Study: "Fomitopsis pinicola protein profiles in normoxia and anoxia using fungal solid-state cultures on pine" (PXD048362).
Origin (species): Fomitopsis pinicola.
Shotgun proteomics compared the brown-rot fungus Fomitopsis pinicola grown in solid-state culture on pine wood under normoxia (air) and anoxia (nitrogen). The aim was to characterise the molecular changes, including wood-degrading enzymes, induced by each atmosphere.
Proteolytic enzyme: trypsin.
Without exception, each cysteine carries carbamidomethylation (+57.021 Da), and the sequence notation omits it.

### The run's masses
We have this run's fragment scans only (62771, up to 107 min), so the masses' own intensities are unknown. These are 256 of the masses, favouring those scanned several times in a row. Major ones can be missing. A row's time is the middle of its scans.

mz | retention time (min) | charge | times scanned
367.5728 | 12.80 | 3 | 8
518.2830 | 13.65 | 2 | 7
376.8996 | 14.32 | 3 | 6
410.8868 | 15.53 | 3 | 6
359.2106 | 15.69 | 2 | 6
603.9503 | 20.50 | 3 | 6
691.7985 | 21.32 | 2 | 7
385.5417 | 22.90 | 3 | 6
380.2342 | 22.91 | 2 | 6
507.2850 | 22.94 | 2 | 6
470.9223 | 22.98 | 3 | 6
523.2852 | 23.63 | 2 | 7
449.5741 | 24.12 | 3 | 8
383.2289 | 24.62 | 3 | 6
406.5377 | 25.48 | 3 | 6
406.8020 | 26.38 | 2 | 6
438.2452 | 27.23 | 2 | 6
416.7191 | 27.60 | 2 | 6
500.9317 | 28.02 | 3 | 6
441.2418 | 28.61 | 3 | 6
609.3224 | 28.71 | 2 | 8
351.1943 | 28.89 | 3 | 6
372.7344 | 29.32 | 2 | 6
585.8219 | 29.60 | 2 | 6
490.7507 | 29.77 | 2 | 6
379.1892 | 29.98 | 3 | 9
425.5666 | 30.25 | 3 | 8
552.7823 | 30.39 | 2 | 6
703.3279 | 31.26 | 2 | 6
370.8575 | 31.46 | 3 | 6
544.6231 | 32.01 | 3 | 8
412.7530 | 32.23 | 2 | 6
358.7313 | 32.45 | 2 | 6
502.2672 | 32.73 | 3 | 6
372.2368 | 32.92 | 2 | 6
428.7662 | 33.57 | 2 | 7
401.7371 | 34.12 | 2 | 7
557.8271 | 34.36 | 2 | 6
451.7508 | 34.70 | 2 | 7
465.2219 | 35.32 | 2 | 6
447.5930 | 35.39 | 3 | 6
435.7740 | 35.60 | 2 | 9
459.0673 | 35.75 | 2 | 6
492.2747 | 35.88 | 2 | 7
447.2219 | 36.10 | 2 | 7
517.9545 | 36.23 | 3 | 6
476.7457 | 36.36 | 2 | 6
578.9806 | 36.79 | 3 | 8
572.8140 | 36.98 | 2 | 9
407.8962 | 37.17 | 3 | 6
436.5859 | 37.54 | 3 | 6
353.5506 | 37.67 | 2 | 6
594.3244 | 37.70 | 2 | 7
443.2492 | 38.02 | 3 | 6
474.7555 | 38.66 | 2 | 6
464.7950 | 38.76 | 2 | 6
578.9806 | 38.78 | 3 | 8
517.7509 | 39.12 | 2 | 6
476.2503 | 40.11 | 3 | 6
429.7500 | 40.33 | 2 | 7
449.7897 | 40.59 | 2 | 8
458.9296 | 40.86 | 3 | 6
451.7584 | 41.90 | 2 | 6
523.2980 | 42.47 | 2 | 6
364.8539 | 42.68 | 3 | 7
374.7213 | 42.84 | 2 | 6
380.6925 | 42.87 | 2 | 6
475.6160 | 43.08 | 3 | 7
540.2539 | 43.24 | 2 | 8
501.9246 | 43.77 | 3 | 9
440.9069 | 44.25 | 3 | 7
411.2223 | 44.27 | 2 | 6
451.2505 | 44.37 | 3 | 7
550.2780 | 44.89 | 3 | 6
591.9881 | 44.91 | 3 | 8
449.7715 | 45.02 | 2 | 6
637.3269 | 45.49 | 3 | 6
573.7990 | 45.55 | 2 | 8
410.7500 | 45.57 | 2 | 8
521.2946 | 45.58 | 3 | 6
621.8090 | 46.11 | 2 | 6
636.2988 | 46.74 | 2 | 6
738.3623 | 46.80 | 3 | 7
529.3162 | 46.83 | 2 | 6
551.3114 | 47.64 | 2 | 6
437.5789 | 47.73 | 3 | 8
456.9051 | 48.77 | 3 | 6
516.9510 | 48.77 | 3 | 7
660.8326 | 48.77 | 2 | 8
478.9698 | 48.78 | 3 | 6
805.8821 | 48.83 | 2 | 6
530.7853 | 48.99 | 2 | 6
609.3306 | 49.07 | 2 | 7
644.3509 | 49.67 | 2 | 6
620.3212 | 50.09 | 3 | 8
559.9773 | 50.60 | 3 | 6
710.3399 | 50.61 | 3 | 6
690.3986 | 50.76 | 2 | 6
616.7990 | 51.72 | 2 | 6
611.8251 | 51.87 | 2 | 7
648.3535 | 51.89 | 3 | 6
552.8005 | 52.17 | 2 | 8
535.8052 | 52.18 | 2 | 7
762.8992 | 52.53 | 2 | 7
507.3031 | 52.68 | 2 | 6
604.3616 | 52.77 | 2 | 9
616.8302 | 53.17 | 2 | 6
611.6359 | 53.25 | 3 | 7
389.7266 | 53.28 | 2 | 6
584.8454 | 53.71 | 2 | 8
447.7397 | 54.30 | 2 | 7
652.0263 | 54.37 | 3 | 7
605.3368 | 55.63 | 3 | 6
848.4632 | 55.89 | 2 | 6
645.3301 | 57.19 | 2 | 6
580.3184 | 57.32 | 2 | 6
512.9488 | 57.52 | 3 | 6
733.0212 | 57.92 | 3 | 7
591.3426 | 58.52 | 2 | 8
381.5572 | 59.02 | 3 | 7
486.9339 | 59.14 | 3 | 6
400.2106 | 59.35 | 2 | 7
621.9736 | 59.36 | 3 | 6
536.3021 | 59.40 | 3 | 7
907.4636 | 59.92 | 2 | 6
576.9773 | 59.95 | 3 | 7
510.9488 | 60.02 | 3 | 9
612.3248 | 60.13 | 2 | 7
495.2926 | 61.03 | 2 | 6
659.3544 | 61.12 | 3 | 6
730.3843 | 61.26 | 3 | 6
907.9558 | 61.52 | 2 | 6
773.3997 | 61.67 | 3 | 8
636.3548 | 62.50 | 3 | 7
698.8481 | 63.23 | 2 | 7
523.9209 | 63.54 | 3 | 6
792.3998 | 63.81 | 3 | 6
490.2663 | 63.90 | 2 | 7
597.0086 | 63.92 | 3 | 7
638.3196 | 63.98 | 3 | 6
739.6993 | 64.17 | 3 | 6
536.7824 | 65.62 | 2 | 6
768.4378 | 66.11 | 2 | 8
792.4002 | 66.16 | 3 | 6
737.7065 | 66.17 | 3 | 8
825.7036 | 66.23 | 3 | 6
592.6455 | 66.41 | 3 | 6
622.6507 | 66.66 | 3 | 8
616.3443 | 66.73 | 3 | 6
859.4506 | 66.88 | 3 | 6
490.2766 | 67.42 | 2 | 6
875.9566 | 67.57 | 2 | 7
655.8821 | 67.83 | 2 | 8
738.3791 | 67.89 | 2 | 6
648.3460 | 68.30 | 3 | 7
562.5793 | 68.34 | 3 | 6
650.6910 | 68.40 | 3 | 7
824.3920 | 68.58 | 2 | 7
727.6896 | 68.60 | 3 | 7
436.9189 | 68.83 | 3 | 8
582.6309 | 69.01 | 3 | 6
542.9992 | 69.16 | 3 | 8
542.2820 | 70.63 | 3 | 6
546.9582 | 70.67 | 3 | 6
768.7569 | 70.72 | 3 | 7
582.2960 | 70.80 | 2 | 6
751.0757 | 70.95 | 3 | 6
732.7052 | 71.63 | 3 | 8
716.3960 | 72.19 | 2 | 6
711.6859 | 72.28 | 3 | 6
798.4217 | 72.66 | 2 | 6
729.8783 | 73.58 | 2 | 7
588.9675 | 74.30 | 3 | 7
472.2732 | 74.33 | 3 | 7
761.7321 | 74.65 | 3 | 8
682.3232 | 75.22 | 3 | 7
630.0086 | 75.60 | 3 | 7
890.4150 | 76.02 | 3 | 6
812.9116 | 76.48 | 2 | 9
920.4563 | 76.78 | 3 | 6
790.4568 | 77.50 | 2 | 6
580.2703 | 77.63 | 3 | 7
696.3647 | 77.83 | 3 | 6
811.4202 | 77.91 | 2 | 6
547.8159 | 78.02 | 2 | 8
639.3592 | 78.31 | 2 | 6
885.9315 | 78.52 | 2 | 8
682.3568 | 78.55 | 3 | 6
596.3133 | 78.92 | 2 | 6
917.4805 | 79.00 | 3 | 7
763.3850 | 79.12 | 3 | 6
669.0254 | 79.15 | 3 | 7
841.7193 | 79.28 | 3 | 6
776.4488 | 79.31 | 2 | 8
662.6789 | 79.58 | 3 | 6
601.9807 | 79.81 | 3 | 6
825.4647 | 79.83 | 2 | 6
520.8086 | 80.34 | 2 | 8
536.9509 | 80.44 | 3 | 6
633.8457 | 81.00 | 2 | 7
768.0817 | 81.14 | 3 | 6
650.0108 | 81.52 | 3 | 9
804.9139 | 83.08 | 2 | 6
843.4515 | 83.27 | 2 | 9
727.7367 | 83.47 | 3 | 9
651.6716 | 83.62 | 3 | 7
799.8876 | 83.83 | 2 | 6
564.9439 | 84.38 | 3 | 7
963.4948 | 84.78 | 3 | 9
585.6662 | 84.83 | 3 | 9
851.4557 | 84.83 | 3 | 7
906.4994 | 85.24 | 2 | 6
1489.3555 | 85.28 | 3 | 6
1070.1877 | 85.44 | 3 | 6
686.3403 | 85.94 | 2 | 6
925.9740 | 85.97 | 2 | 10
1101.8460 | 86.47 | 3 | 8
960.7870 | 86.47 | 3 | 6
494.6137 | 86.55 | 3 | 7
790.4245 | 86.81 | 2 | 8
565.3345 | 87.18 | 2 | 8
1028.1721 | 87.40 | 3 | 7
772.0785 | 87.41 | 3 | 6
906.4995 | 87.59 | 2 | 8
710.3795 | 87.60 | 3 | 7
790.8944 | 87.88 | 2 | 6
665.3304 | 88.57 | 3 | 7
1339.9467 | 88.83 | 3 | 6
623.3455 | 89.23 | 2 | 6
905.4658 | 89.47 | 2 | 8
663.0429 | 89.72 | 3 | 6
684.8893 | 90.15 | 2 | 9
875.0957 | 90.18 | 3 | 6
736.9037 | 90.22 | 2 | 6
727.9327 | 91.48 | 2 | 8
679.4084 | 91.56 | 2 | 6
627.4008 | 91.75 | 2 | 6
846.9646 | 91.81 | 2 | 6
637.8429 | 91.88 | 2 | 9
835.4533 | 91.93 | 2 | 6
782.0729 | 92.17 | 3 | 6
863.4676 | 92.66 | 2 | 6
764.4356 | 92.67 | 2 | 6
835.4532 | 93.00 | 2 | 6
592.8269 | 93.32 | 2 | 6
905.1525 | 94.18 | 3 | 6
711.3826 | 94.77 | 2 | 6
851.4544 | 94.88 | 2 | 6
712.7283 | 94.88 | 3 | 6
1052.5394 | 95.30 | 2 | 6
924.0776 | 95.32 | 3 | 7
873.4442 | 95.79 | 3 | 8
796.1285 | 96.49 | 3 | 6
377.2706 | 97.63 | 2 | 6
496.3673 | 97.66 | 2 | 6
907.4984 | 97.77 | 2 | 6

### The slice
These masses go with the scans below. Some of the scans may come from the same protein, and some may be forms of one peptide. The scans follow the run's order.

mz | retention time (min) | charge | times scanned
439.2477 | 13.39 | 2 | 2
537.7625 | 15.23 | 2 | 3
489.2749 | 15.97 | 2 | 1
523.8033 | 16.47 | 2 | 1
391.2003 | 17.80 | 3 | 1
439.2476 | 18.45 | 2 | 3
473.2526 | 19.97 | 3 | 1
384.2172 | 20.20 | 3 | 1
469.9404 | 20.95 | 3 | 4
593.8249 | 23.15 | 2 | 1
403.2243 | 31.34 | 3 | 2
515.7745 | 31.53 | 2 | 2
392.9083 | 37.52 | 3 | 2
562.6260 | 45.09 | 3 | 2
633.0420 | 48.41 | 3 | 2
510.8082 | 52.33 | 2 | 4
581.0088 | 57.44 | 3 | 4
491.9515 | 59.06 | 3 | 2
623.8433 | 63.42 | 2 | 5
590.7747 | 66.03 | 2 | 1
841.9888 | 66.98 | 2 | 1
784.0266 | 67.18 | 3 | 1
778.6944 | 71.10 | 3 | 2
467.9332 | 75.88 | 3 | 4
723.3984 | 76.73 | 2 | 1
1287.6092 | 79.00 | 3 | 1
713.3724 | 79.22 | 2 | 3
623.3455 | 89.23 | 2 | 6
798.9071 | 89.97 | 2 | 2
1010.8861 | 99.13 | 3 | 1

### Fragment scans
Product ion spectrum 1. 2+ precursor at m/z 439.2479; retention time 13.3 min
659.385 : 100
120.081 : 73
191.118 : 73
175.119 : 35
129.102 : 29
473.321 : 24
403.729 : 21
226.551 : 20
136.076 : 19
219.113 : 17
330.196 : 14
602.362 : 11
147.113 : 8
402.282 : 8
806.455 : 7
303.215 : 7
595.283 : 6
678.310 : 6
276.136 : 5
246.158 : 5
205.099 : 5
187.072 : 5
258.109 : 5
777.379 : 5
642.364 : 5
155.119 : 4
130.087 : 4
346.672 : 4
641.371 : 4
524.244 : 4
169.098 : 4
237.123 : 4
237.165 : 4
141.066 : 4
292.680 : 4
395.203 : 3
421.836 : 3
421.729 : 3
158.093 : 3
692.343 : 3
Ions assigned: 175.119 y1; 303.215 y2; 402.282 y3; 473.321 y4; 237.165 y4 2+; 602.362 y5; 659.385 y6; 330.196 y6 2+; 806.455 y7; 403.729 y7 2+; 219.113 b2; 276.136 b3; 158.093 y1-NH3; 292.680 y5-H2O 2+; 641.371 y6-H2O; 642.364 y6-NH3; 191.118 a2; 187.072 int(GE); 205.099 int(FG); 258.109 int(GEA); 120.081 F immonium
Sequence: AFGEAVKR (confidence 99%)
From: Dihydroxyacetone kinase (FOMPIDRAFT_1023465, S8FHL0, Fomitopsis schrenkii)

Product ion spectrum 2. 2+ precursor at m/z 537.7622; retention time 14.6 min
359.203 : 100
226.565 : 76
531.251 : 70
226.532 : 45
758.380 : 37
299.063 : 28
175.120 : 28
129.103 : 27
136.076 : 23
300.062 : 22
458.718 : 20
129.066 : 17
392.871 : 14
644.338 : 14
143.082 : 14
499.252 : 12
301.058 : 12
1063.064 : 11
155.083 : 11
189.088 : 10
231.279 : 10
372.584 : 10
Ions assigned: 175.120 y1; 359.203 y3; 531.251 y5; 644.338 y6; 758.380 y7; 129.066 b2; 189.088 int(ST)
Sequence: AGSTNLGDPSR (confidence 99%)
From: Beta-mannosidase B (FOMPIDRAFT_63148, S8F6W3, Fomitopsis schrenkii)

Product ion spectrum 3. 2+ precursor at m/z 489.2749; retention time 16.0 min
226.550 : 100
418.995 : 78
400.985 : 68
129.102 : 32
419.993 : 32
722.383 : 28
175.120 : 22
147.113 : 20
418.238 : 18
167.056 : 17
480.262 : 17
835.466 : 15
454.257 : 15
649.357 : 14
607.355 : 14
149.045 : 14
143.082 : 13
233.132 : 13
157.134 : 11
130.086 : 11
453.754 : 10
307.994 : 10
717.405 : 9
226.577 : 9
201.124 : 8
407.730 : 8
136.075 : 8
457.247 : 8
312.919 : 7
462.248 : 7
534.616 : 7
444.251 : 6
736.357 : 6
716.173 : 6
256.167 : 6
Ions assigned: 147.113 y1; 607.355 y5; 722.383 y6; 835.466 y7; 418.238 y7 2+; 453.754 y8 2+; 143.082 b2; 256.167 b3; 129.102 y1-H2O; 130.086 y1-NH3; 480.262 precursor-H2O 2+
Sequence: AALDKQGFK (confidence 99%)
From: Dihydroxyacetone kinase (FOMPIDRAFT_1023465, S8FHL0, Fomitopsis schrenkii)

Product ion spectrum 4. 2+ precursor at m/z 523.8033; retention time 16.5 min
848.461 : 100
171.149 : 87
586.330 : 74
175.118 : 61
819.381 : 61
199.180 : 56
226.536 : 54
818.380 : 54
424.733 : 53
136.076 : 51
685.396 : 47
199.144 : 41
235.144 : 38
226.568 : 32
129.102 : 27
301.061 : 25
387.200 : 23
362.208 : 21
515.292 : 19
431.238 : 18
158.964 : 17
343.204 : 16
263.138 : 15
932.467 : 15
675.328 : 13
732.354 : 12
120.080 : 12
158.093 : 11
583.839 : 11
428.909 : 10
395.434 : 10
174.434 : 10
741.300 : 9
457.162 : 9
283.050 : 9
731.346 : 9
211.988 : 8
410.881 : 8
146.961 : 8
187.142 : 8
Ions assigned: 175.118 y1; 387.200 y3; 515.292 y4; 586.330 y5; 685.396 y6; 343.204 y6 2+; 848.461 y7; 424.733 y7 2+; 199.144 b2; 362.208 b3; 158.093 y1-NH3; 171.149 a2; 235.144 int(VY-CO); 263.138 int(VY); 136.076 Y immonium
Sequence: VVYVAKPDR (confidence 99%)
From: Dihydroxyacetone kinase (FOMPIDRAFT_1023465, S8FHL0, Fomitopsis schrenkii)

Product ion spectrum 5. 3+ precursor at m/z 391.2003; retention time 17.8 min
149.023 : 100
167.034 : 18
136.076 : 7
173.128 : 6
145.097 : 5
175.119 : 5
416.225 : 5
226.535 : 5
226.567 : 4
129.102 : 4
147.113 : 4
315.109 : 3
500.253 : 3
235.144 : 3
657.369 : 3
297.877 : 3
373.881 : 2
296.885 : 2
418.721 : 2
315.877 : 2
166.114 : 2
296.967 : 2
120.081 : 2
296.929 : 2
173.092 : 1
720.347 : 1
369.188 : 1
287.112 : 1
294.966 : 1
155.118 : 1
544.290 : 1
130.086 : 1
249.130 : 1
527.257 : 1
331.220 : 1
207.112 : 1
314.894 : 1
Ions assigned: 175.119 y1; 331.220 y2; 166.114 y2 2+; 369.188 y6 2+; 418.721 y7 2+; 500.253 y8 2+; 173.092 b2; 720.347 y6-NH3; 527.257 y9-NH3 2+; 145.097 a2; 136.076 Y immonium
Sequence: TAYVAGYDRR (confidence 99%)
From: Endonuclease (FOMPIDRAFT_1138569, S8EQW9, Fomitopsis schrenkii)

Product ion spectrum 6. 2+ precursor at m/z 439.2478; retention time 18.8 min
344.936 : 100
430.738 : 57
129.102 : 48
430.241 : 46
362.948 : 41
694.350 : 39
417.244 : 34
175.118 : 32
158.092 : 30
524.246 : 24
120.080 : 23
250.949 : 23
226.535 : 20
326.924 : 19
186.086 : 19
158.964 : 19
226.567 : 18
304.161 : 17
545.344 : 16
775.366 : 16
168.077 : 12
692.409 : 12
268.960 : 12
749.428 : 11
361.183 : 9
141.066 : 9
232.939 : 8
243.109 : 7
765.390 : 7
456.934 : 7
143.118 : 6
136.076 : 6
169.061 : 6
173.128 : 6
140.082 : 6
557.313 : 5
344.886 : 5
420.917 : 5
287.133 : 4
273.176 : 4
Ions assigned: 175.118 y1; 304.161 y2; 417.244 y3; 545.344 y4; 273.176 y4 2+; 692.409 y5; 749.428 y6; 186.086 b2; 287.133 y2-NH3; 168.077 b2-H2O; 169.061 b2-NH3; 557.313 b5-NH3; 158.092 a2; 430.241 precursor-H2O 2+; 430.738 precursor-NH3 2+; 120.080 F immonium
Sequence: QGFKIER (confidence 99%)
From: Dihydroxyacetone kinase (FOMPIDRAFT_1023465, S8FHL0, Fomitopsis schrenkii)
Likely also present: NAGLYGER [z=2] - 243.109 b3; 361.183 y3; 524.246 y4; 694.350 y6; 765.390 y7

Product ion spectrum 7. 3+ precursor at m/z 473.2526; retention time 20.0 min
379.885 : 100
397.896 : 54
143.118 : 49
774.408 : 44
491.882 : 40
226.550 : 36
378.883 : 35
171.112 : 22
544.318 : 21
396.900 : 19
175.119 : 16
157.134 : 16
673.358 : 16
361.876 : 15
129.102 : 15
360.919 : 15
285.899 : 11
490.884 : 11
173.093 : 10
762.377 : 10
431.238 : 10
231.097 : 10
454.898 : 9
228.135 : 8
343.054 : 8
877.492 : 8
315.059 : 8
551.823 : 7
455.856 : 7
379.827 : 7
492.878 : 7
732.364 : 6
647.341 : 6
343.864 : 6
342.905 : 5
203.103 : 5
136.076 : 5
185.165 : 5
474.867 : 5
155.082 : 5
Ions assigned: 175.119 y1; 877.492 y8; 551.823 y10 2+; 173.093 a2
Sequence: AEDPKAFGEAVKR (confidence 90%)
From: Dihydroxyacetone kinase (FOMPIDRAFT_1023465, S8FHL0, Fomitopsis schrenkii)

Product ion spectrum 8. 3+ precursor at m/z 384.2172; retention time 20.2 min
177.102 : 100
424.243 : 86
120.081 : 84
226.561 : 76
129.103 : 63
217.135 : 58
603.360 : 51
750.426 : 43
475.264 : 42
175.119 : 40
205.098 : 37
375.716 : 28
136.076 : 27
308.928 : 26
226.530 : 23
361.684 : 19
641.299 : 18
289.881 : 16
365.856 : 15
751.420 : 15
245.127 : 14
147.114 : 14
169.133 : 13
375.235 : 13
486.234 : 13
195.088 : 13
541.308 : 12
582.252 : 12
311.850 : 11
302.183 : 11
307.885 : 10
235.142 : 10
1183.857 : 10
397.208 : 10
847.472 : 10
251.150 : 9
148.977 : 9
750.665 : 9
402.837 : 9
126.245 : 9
Ions assigned: 175.119 y1; 475.264 y4; 603.360 y5; 302.183 y5 2+; 750.426 y6; 375.716 y6 2+; 847.472 y7; 424.243 y7 2+; 205.098 b2; 177.102 a2; 217.135 int(PF-CO); 245.127 int(PF); 120.081 F immonium
Sequence: GFVPFKGKDR (confidence 99%)
From: Dihydroxyacetone kinase (FOMPIDRAFT_1023465, S8FHL0, Fomitopsis schrenkii)

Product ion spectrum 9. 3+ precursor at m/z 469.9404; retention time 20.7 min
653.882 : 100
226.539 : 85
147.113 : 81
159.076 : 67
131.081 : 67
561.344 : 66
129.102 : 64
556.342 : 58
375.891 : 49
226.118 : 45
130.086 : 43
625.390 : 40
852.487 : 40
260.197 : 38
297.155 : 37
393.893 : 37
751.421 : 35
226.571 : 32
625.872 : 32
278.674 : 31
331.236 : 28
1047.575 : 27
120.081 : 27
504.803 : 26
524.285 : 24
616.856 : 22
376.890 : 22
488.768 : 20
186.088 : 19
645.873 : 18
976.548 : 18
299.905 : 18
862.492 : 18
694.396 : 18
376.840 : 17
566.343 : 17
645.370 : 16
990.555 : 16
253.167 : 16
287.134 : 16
Ions assigned: 147.113 y1; 260.197 y2; 331.236 y3; 556.342 y5; 278.674 y5 2+; 852.487 y9; 504.803 y10 2+; 561.344 y11 2+; 653.882 y13 2+; 159.076 b2; 287.134 b3; 129.102 y1-H2O; 130.086 y1-NH3; 616.856 y12-NH3 2+; 645.370 y13-NH3 2+; 131.081 a2; 186.088 int(GQ); 226.118 int(PQ); 297.155 int(APQ); 645.873 y13-NH3 2+ iso1
Sequence: TGQLRPAGAPQAIK (confidence 99%)
From: Dihydroxyacetone kinase (FOMPIDRAFT_1023465, S8FHL0, Fomitopsis schrenkii)

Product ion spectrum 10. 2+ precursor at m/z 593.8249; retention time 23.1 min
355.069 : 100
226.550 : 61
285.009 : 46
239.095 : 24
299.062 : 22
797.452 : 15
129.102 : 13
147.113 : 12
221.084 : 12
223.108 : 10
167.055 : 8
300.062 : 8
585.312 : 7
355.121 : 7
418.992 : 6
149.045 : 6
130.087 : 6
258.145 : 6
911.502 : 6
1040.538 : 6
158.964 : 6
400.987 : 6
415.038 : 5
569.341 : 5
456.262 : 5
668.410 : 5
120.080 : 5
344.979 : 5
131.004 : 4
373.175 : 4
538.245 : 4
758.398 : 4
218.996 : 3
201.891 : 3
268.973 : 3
Ions assigned: 147.113 y1; 456.262 b4; 569.341 b5; 668.410 b6; 797.452 b7; 911.502 b8; 1040.538 b9; 129.102 y1-H2O; 130.087 y1-NH3; 258.145 y2-H2O; 373.175 y3-NH3; 585.312 precursor-NH3 2+
Sequence: RAIDLVENEK (confidence 99%)
From: Dihydroxyacetone kinase (FOMPIDRAFT_1023465, S8FHL0, Fomitopsis schrenkii)

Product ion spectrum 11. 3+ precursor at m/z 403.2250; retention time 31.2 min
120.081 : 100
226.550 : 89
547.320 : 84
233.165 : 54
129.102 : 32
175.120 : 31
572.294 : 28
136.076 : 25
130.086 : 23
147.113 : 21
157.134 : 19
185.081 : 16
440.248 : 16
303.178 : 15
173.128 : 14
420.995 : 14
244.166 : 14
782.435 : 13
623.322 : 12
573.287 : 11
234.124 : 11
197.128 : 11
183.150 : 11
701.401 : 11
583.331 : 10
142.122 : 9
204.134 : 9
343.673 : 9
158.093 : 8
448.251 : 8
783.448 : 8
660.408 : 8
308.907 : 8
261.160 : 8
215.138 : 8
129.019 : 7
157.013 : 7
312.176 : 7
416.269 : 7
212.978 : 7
Ions assigned: 175.120 y1; 312.176 y2; 572.294 y4; 782.435 y6; 440.248 y7 2+; 215.138 b2; 158.093 y1-NH3; 197.128 b2-H2O; 136.076 Y immonium
Sequence: LTNPPIPYHR (confidence 90%)
From: Beta-mannosidase B (FOMPIDRAFT_63148, S8F6W3, Fomitopsis schrenkii)

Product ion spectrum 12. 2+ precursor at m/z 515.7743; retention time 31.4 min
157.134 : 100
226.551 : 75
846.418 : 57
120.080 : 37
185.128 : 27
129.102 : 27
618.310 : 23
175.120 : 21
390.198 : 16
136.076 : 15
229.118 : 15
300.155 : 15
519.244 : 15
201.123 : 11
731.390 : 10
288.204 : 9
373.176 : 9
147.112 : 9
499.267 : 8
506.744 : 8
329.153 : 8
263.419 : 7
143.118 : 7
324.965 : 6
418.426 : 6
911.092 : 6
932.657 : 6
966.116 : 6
Ions assigned: 147.112 y1; 390.198 y3; 519.244 y4; 618.310 y5; 731.390 y6; 846.418 y7; 185.128 b2; 300.155 b3; 129.102 y1-H2O; 373.176 y3-NH3; 157.134 a2; 201.123 int(ID-CO); 229.118 int(ID)
Sequence: AIDLVENEK (confidence 99%)
From: Dihydroxyacetone kinase (FOMPIDRAFT_1023465, S8FHL0, Fomitopsis schrenkii)

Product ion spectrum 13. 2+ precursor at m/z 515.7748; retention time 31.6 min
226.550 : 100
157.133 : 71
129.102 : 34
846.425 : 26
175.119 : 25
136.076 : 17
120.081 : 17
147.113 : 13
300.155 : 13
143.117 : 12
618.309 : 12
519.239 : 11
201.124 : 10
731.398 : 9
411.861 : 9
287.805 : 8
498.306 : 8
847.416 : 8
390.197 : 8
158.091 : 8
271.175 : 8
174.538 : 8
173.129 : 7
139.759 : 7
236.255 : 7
Same precursor as scan 12 and at about the same time. Shared peaks include scan 12's b3, y1, y3, y4, y5, y6 and y7.
Ions assigned: 147.113 y1; 390.197 y3; 519.239 y4; 618.309 y5; 731.398 y6; 846.425 y7; 300.155 b3; 129.102 y1-H2O; 157.133 a2
Sequence: AIDLVENEK (confidence 99%)
From: Dihydroxyacetone kinase (FOMPIDRAFT_1023465, S8FHL0, Fomitopsis schrenkii)

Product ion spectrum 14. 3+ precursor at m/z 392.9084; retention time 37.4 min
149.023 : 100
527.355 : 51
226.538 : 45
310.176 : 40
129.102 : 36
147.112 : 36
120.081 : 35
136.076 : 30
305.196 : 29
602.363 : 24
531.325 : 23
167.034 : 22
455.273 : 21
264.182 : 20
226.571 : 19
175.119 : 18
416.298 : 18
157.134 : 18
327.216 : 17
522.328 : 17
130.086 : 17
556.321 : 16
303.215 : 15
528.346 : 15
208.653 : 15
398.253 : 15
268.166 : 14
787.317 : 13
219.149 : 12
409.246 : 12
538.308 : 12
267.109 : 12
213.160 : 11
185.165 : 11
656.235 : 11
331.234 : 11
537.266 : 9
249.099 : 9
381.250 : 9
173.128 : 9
Ions assigned: 147.112 y1; 310.176 y2; 409.246 y3; 522.328 y4; 327.216 b3; 398.253 b4; 455.273 b5; 556.321 b6; 129.102 y1-H2O; 130.086 y1-NH3; 538.308 b6-H2O; 136.076 Y immonium
Sequence: RGLAGTVLVYK (confidence 99%)
From: Dihydroxyacetone kinase (FOMPIDRAFT_1023465, S8FHL0, Fomitopsis schrenkii)

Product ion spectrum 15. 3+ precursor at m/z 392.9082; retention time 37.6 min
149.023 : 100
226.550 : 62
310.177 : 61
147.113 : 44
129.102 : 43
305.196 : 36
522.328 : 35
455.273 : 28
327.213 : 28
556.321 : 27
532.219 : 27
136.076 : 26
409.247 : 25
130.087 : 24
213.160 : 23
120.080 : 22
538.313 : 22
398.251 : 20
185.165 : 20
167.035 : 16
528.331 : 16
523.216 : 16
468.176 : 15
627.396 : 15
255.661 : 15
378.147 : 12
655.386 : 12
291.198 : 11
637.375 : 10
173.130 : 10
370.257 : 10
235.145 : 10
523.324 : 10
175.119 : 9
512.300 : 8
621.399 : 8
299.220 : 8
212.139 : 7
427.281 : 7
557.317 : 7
Same precursor as scan 14 and at about the same time. The peaks in common include scan 14's b3, b4, b5, b6, y1, y2, y3 and y4.
Ions assigned: 147.113 y1; 310.177 y2; 409.247 y3; 522.328 y4; 621.399 y5; 327.213 b3; 398.251 b4; 455.273 b5; 556.321 b6; 655.386 b7; 129.102 y1-H2O; 130.087 y1-NH3; 538.313 b6-H2O; 637.375 b7-H2O; 299.220 a3; 370.257 a4; 627.396 a7; 185.165 int(VL-CO); 213.160 int(VL); 136.076 Y immonium
Sequence: RGLAGTVLVYK (confidence 99%)
From: Dihydroxyacetone kinase (FOMPIDRAFT_1023465, S8FHL0, Fomitopsis schrenkii)

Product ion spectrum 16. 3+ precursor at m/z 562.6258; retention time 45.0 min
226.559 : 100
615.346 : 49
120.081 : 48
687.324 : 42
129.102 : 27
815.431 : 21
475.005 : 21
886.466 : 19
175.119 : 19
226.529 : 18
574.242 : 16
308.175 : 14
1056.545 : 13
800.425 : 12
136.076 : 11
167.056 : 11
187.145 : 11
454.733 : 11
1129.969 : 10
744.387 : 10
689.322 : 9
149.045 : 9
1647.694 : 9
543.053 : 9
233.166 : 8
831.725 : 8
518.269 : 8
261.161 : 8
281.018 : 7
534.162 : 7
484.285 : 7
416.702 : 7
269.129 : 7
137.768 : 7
Ions assigned: 175.119 y1; 615.346 y5; 308.175 y5 2+; 744.387 y6; 815.431 y7; 886.466 y8; 574.242 b5; 687.324 b6
Sequence: RACDAIIAAEPEITR (confidence 99%)
From: Dihydroxyacetone kinase (FOMPIDRAFT_1023465, S8FHL0, Fomitopsis schrenkii)

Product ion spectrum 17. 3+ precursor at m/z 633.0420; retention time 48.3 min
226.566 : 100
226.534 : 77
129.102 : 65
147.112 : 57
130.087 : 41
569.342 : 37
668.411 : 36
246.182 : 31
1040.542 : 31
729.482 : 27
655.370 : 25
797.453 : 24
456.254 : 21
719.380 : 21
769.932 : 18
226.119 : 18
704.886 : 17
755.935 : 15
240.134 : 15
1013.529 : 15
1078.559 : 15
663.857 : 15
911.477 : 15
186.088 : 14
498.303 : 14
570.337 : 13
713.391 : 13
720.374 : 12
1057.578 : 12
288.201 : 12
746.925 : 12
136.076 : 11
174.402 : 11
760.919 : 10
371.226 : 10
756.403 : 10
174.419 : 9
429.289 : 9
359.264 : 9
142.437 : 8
Compared with scan 10, the neutral mass is about 710.47 Da heavier. Shared peaks include scan 10's b4, b5, b6, b7, b9 and y1.
Ions assigned: 147.112 y1; 246.182 y2; 359.264 y3; 729.482 y7; 429.289 y8 2+; 456.254 b4; 569.342 b5; 668.411 b6; 797.453 b7; 1040.542 b9; 663.857 b12 2+; 713.391 b13 2+; 769.932 b14 2+; 129.102 y1-H2O; 130.087 y1-NH3; 704.886 b13-NH3 2+; 760.919 b14-H2O 2+
Sequence: RAIDLVENEKGTVIIVK (confidence 99%)
From: Dihydroxyacetone kinase (FOMPIDRAFT_1023465, S8FHL0, Fomitopsis schrenkii)

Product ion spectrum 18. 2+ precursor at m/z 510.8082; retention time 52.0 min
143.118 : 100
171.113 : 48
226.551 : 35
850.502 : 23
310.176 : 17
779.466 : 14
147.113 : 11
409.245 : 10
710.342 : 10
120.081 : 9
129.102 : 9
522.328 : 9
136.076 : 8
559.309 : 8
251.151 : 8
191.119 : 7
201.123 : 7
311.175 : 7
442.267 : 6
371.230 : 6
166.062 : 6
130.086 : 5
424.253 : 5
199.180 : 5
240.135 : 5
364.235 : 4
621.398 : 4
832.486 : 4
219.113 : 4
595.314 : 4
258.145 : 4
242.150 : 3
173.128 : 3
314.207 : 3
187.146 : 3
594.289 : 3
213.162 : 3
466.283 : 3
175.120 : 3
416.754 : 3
Relative to scan 15, the neutral mass is about 156.10 Da lighter. Shared peaks include that scan's y1, y2, y3, y4 and y5. Shifted by that mass: that scan's b3 to 171.113 (b2 here), b4 to 242.150 (b3 here).
Ions assigned: 147.113 y1; 310.176 y2; 409.245 y3; 522.328 y4; 621.398 y5; 779.466 y7; 850.502 y8; 171.113 b2; 242.150 b3; 129.102 y1-H2O; 130.086 y1-NH3; 832.486 y8-H2O; 416.754 y8-H2O 2+; 143.118 a2; 173.128 int(TV-CO); 201.123 int(TV); 213.162 int(VL); 240.135 int(GTV-H2O); 258.145 int(GTV); 314.207 int(TVL); 371.230 int(GTVL); 136.076 Y immonium
Sequence: GLAGTVLVYK (confidence 99%)
From: Dihydroxyacetone kinase (FOMPIDRAFT_1023465, S8FHL0, Fomitopsis schrenkii)

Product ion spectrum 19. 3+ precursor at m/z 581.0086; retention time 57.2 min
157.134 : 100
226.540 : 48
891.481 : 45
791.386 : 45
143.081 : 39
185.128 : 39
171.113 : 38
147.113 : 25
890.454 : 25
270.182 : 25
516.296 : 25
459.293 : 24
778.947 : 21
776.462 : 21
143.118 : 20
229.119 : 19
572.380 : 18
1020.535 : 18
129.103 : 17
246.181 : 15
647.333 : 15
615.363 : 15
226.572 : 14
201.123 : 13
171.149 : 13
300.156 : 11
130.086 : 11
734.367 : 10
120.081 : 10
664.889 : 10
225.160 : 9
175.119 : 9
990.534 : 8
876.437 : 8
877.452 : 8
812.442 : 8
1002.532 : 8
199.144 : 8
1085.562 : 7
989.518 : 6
Against scan 17, the neutral mass is about 156.10 Da lighter. The peaks in common include scan 17's y1 and y2. Shifted by that mass: that scan's b4 to 300.156 (b3 here).
Ions assigned: 147.113 y1; 246.181 y2; 615.363 y11 2+; 664.889 y12 2+; 778.947 y14 2+; 185.128 b2; 300.156 b3; 129.103 y1-H2O; 130.086 y1-NH3; 157.134 a2
Sequence: AIDLVENEKGTVIIVK (confidence 90%)
From: Dihydroxyacetone kinase (FOMPIDRAFT_1023465, S8FHL0, Fomitopsis schrenkii)
Likely also present: AAEDGFIAQLK [z=2] - 143.081 b2; 459.293 y4; 572.380 y5; 776.462 y7; 1020.535 y9

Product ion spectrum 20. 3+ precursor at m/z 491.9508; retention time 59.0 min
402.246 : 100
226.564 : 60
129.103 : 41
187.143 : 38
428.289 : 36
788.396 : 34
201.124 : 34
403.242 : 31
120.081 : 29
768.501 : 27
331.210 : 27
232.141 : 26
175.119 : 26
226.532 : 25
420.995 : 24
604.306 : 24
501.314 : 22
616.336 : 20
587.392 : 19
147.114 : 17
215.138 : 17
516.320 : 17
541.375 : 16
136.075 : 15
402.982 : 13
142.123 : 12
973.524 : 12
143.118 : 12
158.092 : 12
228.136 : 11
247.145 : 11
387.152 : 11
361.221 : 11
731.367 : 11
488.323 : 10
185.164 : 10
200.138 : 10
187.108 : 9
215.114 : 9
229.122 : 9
Ions assigned: 175.119 y1; 232.141 y2; 331.210 y3; 402.246 y4; 501.314 y5; 616.336 y6; 731.367 y7; 788.396 y8; 587.392 b5; 973.524 b9; 158.092 y1-NH3; 215.114 y2-NH3; 228.136 int(AVG); 387.152 int(VGDD); 488.323 int(KFVI); 120.081 F immonium
Sequence: VKFVIVGDDVAVGR (confidence 98%)
From: Dihydroxyacetone kinase (FOMPIDRAFT_1023465, S8FHL0, Fomitopsis schrenkii)

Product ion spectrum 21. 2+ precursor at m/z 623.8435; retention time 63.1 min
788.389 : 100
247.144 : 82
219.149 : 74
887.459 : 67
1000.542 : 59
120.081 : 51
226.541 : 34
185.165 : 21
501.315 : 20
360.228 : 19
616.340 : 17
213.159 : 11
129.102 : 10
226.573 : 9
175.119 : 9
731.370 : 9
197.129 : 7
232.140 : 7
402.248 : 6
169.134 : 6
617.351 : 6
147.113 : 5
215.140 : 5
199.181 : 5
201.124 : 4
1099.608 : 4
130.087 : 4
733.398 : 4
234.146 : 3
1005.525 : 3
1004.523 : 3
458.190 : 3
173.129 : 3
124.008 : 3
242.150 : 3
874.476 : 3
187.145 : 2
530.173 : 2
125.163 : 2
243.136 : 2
Compared with scan 20, this peptide measures about 227.16 Da lighter. Shared peaks include that scan's y1, y2, y4, y5, y6, y7 and y8. Moved by the same mass: that scan's b5 to 360.228 (b3 here).
Ions assigned: 175.119 y1; 232.140 y2; 402.248 y4; 501.315 y5; 616.340 y6; 731.370 y7; 788.389 y8; 887.459 y9; 1000.542 y10; 1099.608 y11; 247.144 b2; 360.228 b3; 219.149 a2; 185.165 int(VI-CO); 213.159 int(VI); 120.081 F immonium
Sequence: FVIVGDDVAVGR (confidence 99%)
From: Dihydroxyacetone kinase (FOMPIDRAFT_1023465, S8FHL0, Fomitopsis schrenkii)

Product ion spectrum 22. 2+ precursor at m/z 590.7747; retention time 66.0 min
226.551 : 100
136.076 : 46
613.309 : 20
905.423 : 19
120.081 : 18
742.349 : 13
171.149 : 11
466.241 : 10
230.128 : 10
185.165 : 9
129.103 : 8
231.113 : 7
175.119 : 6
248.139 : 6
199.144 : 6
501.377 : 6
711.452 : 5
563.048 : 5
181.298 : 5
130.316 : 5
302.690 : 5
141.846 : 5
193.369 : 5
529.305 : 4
Ions assigned: 175.119 y1; 466.241 y4; 613.309 y5; 742.349 y6; 905.423 y7; 248.139 a2; 120.081 F immonium; 136.076 Y immonium
Sequence: QFYEFGSFR (confidence 99%)
From: Beta-mannosidase B (FOMPIDRAFT_63148, S8F6W3, Fomitopsis schrenkii)

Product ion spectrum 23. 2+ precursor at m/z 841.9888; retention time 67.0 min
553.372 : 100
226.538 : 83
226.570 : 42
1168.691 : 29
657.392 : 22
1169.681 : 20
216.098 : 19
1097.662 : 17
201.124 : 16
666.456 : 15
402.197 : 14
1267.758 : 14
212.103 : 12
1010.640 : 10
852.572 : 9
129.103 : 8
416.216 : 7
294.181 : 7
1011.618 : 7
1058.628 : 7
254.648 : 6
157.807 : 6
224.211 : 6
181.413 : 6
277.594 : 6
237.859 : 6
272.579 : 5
Ions assigned: 553.372 y5; 666.456 y6; 852.572 y8; 1010.640 y10; 1097.662 y11; 1168.691 y12; 1267.758 y13; 201.124 b2; 416.216 b4; 129.103 y1-H2O; 216.098 int(SQ); 294.181 int(PPV); 402.197 int(SSQV)
Sequence: ISSQVASSASVLPPVLK (confidence 99%)
From: Endonuclease (FOMPIDRAFT_1138569, S8EQW9, Fomitopsis schrenkii)

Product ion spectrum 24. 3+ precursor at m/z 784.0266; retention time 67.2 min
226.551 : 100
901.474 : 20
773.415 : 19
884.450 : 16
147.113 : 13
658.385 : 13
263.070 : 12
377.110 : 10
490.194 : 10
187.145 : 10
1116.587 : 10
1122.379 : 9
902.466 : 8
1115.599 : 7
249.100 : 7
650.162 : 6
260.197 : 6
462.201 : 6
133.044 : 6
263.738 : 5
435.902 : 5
Ions assigned: 147.113 y1; 260.197 y2; 658.385 y7; 773.415 y8; 901.474 y9; 1115.599 y11; 263.070 b2; 377.110 b3; 490.194 b4; 1122.379 b11; 884.450 y9-NH3; 462.201 a4; 133.044 C(cam) immonium
Sequence: M[+15.9949]DNIAGDGDCGLTLQDGANGVLK (confidence 90%)
From: Dihydroxyacetone kinase (FOMPIDRAFT_1023465, S8FHL0, Fomitopsis schrenkii)

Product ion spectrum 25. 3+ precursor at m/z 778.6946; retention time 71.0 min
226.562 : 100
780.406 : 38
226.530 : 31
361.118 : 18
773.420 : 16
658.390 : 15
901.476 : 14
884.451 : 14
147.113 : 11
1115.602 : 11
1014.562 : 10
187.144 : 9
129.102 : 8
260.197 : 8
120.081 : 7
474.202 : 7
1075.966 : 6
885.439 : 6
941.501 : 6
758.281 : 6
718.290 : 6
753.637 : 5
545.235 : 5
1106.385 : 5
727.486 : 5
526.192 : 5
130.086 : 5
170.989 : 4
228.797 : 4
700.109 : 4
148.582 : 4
Against scan 24, this peptide measures about 16.00 Da lighter. Shared peaks include that scan's y1, y2, y7, y8, y9 and y11. Shifted by that mass: that scan's b3 to 361.118, b4 to 474.202, b11 to 1106.385.
Ions assigned: 147.113 y1; 260.197 y2; 658.390 y7; 773.420 y8; 901.476 y9; 1014.562 y10; 1115.602 y11; 361.118 b3; 474.202 b4; 545.235 b5; 1106.385 b11; 129.102 y1-H2O; 130.086 y1-NH3; 884.451 y9-NH3
Sequence: MDNIAGDGDCGLTLQDGANGVLK (confidence 99%)
From: Dihydroxyacetone kinase (FOMPIDRAFT_1023465, S8FHL0, Fomitopsis schrenkii)

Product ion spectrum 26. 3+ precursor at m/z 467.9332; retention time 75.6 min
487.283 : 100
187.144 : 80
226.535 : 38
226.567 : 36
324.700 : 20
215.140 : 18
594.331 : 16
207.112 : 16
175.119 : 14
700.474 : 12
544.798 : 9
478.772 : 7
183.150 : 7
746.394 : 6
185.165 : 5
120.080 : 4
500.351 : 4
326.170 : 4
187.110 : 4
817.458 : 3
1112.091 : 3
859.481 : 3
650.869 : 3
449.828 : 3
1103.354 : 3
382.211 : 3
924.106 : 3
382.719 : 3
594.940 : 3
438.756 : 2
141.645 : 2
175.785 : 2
Ions assigned: 175.119 y1; 324.700 y5 2+; 382.211 y6 2+; 438.756 y7 2+; 487.283 y8 2+; 544.798 y9 2+; 594.331 y10 2+; 650.869 y11 2+; 215.140 b2; 746.394 y6-NH3; 859.481 y7-NH3; 478.772 y8-NH3 2+; 187.144 a2; 326.170 int(DPL); 120.080 F immonium
Sequence: TLVDPLDAFVRR (confidence 99%)
From: Dihydroxyacetone kinase (FOMPIDRAFT_1023465, S8FHL0, Fomitopsis schrenkii)

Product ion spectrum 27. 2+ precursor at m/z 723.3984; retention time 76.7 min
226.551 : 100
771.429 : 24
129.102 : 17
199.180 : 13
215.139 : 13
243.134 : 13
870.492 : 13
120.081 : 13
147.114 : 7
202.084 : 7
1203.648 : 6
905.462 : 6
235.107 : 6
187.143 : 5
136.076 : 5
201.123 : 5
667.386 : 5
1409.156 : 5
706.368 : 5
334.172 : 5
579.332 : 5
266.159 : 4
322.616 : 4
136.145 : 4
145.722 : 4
Ions assigned: 147.114 y1; 771.429 y7; 870.492 y8; 1203.648 y11; 243.134 b2; 129.102 y1-H2O; 215.139 a2; 120.081 F immonium
Sequence: LESFVVPIDAVEK (confidence 90%)
From: Endonuclease (FOMPIDRAFT_1138569, S8EQW9, Fomitopsis schrenkii)

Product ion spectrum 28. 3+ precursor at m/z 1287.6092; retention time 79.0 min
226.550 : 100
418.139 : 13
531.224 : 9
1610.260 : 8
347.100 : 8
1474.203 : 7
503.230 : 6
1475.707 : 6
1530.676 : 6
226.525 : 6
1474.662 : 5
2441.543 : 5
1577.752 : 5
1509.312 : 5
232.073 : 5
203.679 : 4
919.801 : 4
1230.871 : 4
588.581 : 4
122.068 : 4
Ions assigned: 232.073 b2; 347.100 b3; 418.139 b4; 531.224 b5; 503.230 a5
Sequence: ACDAIIAAEPEITRM[+15.9949]DNIAGDGDCGLTLQDGANGVLK (confidence 60%)
From: Dihydroxyacetone kinase (FOMPIDRAFT_1023465, S8FHL0, Fomitopsis schrenkii), if the peptide is right

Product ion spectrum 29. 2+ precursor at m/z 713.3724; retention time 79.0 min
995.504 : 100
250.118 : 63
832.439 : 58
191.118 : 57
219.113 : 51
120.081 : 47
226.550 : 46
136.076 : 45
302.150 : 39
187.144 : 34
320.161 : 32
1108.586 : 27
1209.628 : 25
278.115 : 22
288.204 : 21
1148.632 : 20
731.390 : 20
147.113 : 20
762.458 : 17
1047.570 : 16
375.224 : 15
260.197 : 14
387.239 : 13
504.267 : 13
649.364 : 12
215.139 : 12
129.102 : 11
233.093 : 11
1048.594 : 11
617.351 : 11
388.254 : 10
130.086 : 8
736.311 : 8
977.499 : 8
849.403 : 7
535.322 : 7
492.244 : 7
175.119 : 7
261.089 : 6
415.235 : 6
Ions assigned: 147.113 y1; 388.254 y4; 535.322 y5; 649.364 y6; 762.458 y7; 1047.570 y10; 1148.632 y11; 278.115 b2; 129.102 y1-H2O; 130.086 y1-NH3; 261.089 b2-NH3; 250.118 a2; 120.081 F immonium; 136.076 Y immonium
Sequence: NYTGDILNFGLAK (confidence 98%)
From: Dihydroxyacetone kinase (FOMPIDRAFT_1023465, S8FHL0, Fomitopsis schrenkii)

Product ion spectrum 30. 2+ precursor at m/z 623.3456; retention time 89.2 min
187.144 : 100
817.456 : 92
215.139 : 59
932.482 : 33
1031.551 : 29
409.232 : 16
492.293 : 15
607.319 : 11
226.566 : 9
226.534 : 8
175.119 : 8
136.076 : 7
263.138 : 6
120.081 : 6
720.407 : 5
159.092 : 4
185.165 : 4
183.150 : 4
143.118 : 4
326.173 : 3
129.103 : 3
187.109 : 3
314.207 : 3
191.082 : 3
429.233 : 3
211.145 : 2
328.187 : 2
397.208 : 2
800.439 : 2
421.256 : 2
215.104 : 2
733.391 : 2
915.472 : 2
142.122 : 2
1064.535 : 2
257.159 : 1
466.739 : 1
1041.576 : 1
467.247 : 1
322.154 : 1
Compared with scan 26, the neutral mass is about 156.10 Da lighter. Shared peaks include that scan's b2 and y1. Moved by the same mass, divided by the ion's charge: that scan's y8 2+ to 409.232 (y7 2+ here).
Ions assigned: 175.119 y1; 421.256 y3; 492.293 y4; 607.319 y5; 720.407 y6; 817.456 y7; 409.232 y7 2+; 932.482 y8; 1031.551 y9; 215.139 b2; 314.207 b3; 429.233 b4; 257.159 y2-NH3; 187.144 a2; 183.150 int(PL-CO); 187.109 int(VD-CO); 211.145 int(PL); 215.104 int(VD); 326.173 int(DPL); 328.187 int(LVD); 397.208 int(PLDA); 120.081 F immonium
Sequence: TLVDPLDAFVR (confidence 99%)
From: Dihydroxyacetone kinase (FOMPIDRAFT_1023465, S8FHL0, Fomitopsis schrenkii)

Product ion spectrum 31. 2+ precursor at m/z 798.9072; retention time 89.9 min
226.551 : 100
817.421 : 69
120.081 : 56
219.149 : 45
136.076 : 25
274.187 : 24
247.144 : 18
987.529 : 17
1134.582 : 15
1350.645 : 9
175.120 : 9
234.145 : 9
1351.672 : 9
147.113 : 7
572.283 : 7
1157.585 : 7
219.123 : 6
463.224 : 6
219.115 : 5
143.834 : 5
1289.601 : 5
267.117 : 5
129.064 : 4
Ions assigned: 175.120 y1; 274.187 y2; 817.421 y7; 987.529 y9; 1134.582 y10; 1350.645 y12; 247.144 b2; 463.224 b4; 219.149 a2; 120.081 F immonium
Sequence: FVSEFGIPSFPDVR (confidence 90%)
From: Beta-mannosidase B (FOMPIDRAFT_63148, S8F6W3, Fomitopsis schrenkii)

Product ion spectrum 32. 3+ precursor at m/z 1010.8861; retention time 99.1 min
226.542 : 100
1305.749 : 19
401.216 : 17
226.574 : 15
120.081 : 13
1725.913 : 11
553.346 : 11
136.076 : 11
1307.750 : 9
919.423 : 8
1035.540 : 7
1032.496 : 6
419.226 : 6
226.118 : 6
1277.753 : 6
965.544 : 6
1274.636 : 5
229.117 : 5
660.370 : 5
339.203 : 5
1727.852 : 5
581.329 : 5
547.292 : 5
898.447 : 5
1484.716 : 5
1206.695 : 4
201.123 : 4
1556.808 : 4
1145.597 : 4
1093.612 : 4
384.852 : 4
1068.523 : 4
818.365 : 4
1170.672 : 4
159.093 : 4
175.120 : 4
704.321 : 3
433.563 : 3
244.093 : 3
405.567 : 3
Ions assigned: 175.120 y1; 401.216 y3; 704.321 y6; 818.365 y7; 919.423 y8; 1032.496 y9; 1145.597 y10; 1274.636 y11; 1725.913 y15; 553.346 b5; 965.544 b9; 1093.612 b10; 1206.695 b11; 1305.749 b12; 120.081 b2-NH3 2+; 339.203 int(PQL); 581.329 int(PQLLE)
Sequence: RVSPIPSLDQLVPQLLELLTNTSDPER (confidence 99%)
From: Dihydroxyacetone kinase (FOMPIDRAFT_1023465, S8FHL0, Fomitopsis schrenkii)

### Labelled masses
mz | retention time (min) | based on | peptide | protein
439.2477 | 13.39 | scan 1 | AFGEAVKR | Dihydroxyacetone kinase (S8FHL0)
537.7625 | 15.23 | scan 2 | AGSTNLGDPSR | Beta-mannosidase B (S8F6W3)
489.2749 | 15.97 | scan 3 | AALDKQGFK | Dihydroxyacetone kinase (S8FHL0)
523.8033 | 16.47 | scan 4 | VVYVAKPDR | Dihydroxyacetone kinase (S8FHL0)
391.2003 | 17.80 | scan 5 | TAYVAGYDRR | Endonuclease (S8EQW9)
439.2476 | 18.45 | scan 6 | QGFKIER | Dihydroxyacetone kinase (S8FHL0)
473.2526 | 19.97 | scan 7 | AEDPKAFGEAVKR | Dihydroxyacetone kinase (S8FHL0)
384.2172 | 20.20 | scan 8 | GFVPFKGKDR | Dihydroxyacetone kinase (S8FHL0)
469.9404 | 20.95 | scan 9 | TGQLRPAGAPQAIK | Dihydroxyacetone kinase (S8FHL0)
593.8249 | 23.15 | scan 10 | RAIDLVENEK | Dihydroxyacetone kinase (S8FHL0)
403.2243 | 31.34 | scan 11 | LTNPPIPYHR | Beta-mannosidase B (S8F6W3)
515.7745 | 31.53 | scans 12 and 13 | AIDLVENEK | Dihydroxyacetone kinase (S8FHL0)
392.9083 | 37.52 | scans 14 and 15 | RGLAGTVLVYK | Dihydroxyacetone kinase (S8FHL0)
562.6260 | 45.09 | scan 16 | RACDAIIAAEPEITR | Dihydroxyacetone kinase (S8FHL0)
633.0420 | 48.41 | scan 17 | RAIDLVENEKGTVIIVK | Dihydroxyacetone kinase (S8FHL0)
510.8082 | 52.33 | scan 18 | GLAGTVLVYK | Dihydroxyacetone kinase (S8FHL0)
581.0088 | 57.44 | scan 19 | AIDLVENEKGTVIIVK | Dihydroxyacetone kinase (S8FHL0)
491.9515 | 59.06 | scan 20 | VKFVIVGDDVAVGR | Dihydroxyacetone kinase (S8FHL0)
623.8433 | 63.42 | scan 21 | FVIVGDDVAVGR | Dihydroxyacetone kinase (S8FHL0)
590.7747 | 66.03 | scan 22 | QFYEFGSFR | Beta-mannosidase B (S8F6W3)
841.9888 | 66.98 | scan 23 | ISSQVASSASVLPPVLK | Endonuclease (S8EQW9)
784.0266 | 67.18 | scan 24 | M[+15.9949]DNIAGDGDCGLTLQDGANGVLK | Dihydroxyacetone kinase (S8FHL0)
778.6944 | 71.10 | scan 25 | MDNIAGDGDCGLTLQDGANGVLK | Dihydroxyacetone kinase (S8FHL0)
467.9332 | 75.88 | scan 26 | TLVDPLDAFVRR | Dihydroxyacetone kinase (S8FHL0)
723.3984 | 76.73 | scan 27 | LESFVVPIDAVEK | Endonuclease (S8EQW9)
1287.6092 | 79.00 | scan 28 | ACDAIIAAEPEITRM[+15.9949]DNIAGDGDCGLTLQDGANGVLK (uncertain) | Dihydroxyacetone kinase (S8FHL0), if the peptide is right
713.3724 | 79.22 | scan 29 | NYTGDILNFGLAK | Dihydroxyacetone kinase (S8FHL0)
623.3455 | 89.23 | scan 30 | TLVDPLDAFVR | Dihydroxyacetone kinase (S8FHL0)
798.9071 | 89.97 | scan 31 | FVSEFGIPSFPDVR | Beta-mannosidase B (S8F6W3)
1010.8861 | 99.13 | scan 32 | RVSPIPSLDQLVPQLLELLTNTSDPER | Dihydroxyacetone kinase (S8FHL0)

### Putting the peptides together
- Scans 1, 3, 4, 6, 7, 8, 9, 10, 12, 13, 14, 15, 16, 17, 18, 19, 20, 21, 24, 25, 26, 29, 30 and 32: 21 peptides of Dihydroxyacetone kinase (FOMPIDRAFT_1023465, S8FHL0, Fomitopsis schrenkii). These scans cover residues 38-46, 91-120, 134-147, 156-166, 233-269, 294-305, 371-384, 387-436 and 520-531 of its 596 residues. Scan 28 may belong here too.
- Scans 2, 11, 22 and 31: 4 peptides of Beta-mannosidase B (FOMPIDRAFT_63148, S8F6W3, Fomitopsis schrenkii). These scans cover residues 165-175, 490-499, 541-554 and 684-692 of its 881 residues.
- Scans 5, 23 and 27: 3 peptides of Endonuclease (FOMPIDRAFT_1138569, S8EQW9, Fomitopsis schrenkii). These scans cover residues 61-77, 91-100 and 291-303 of its 349 residues.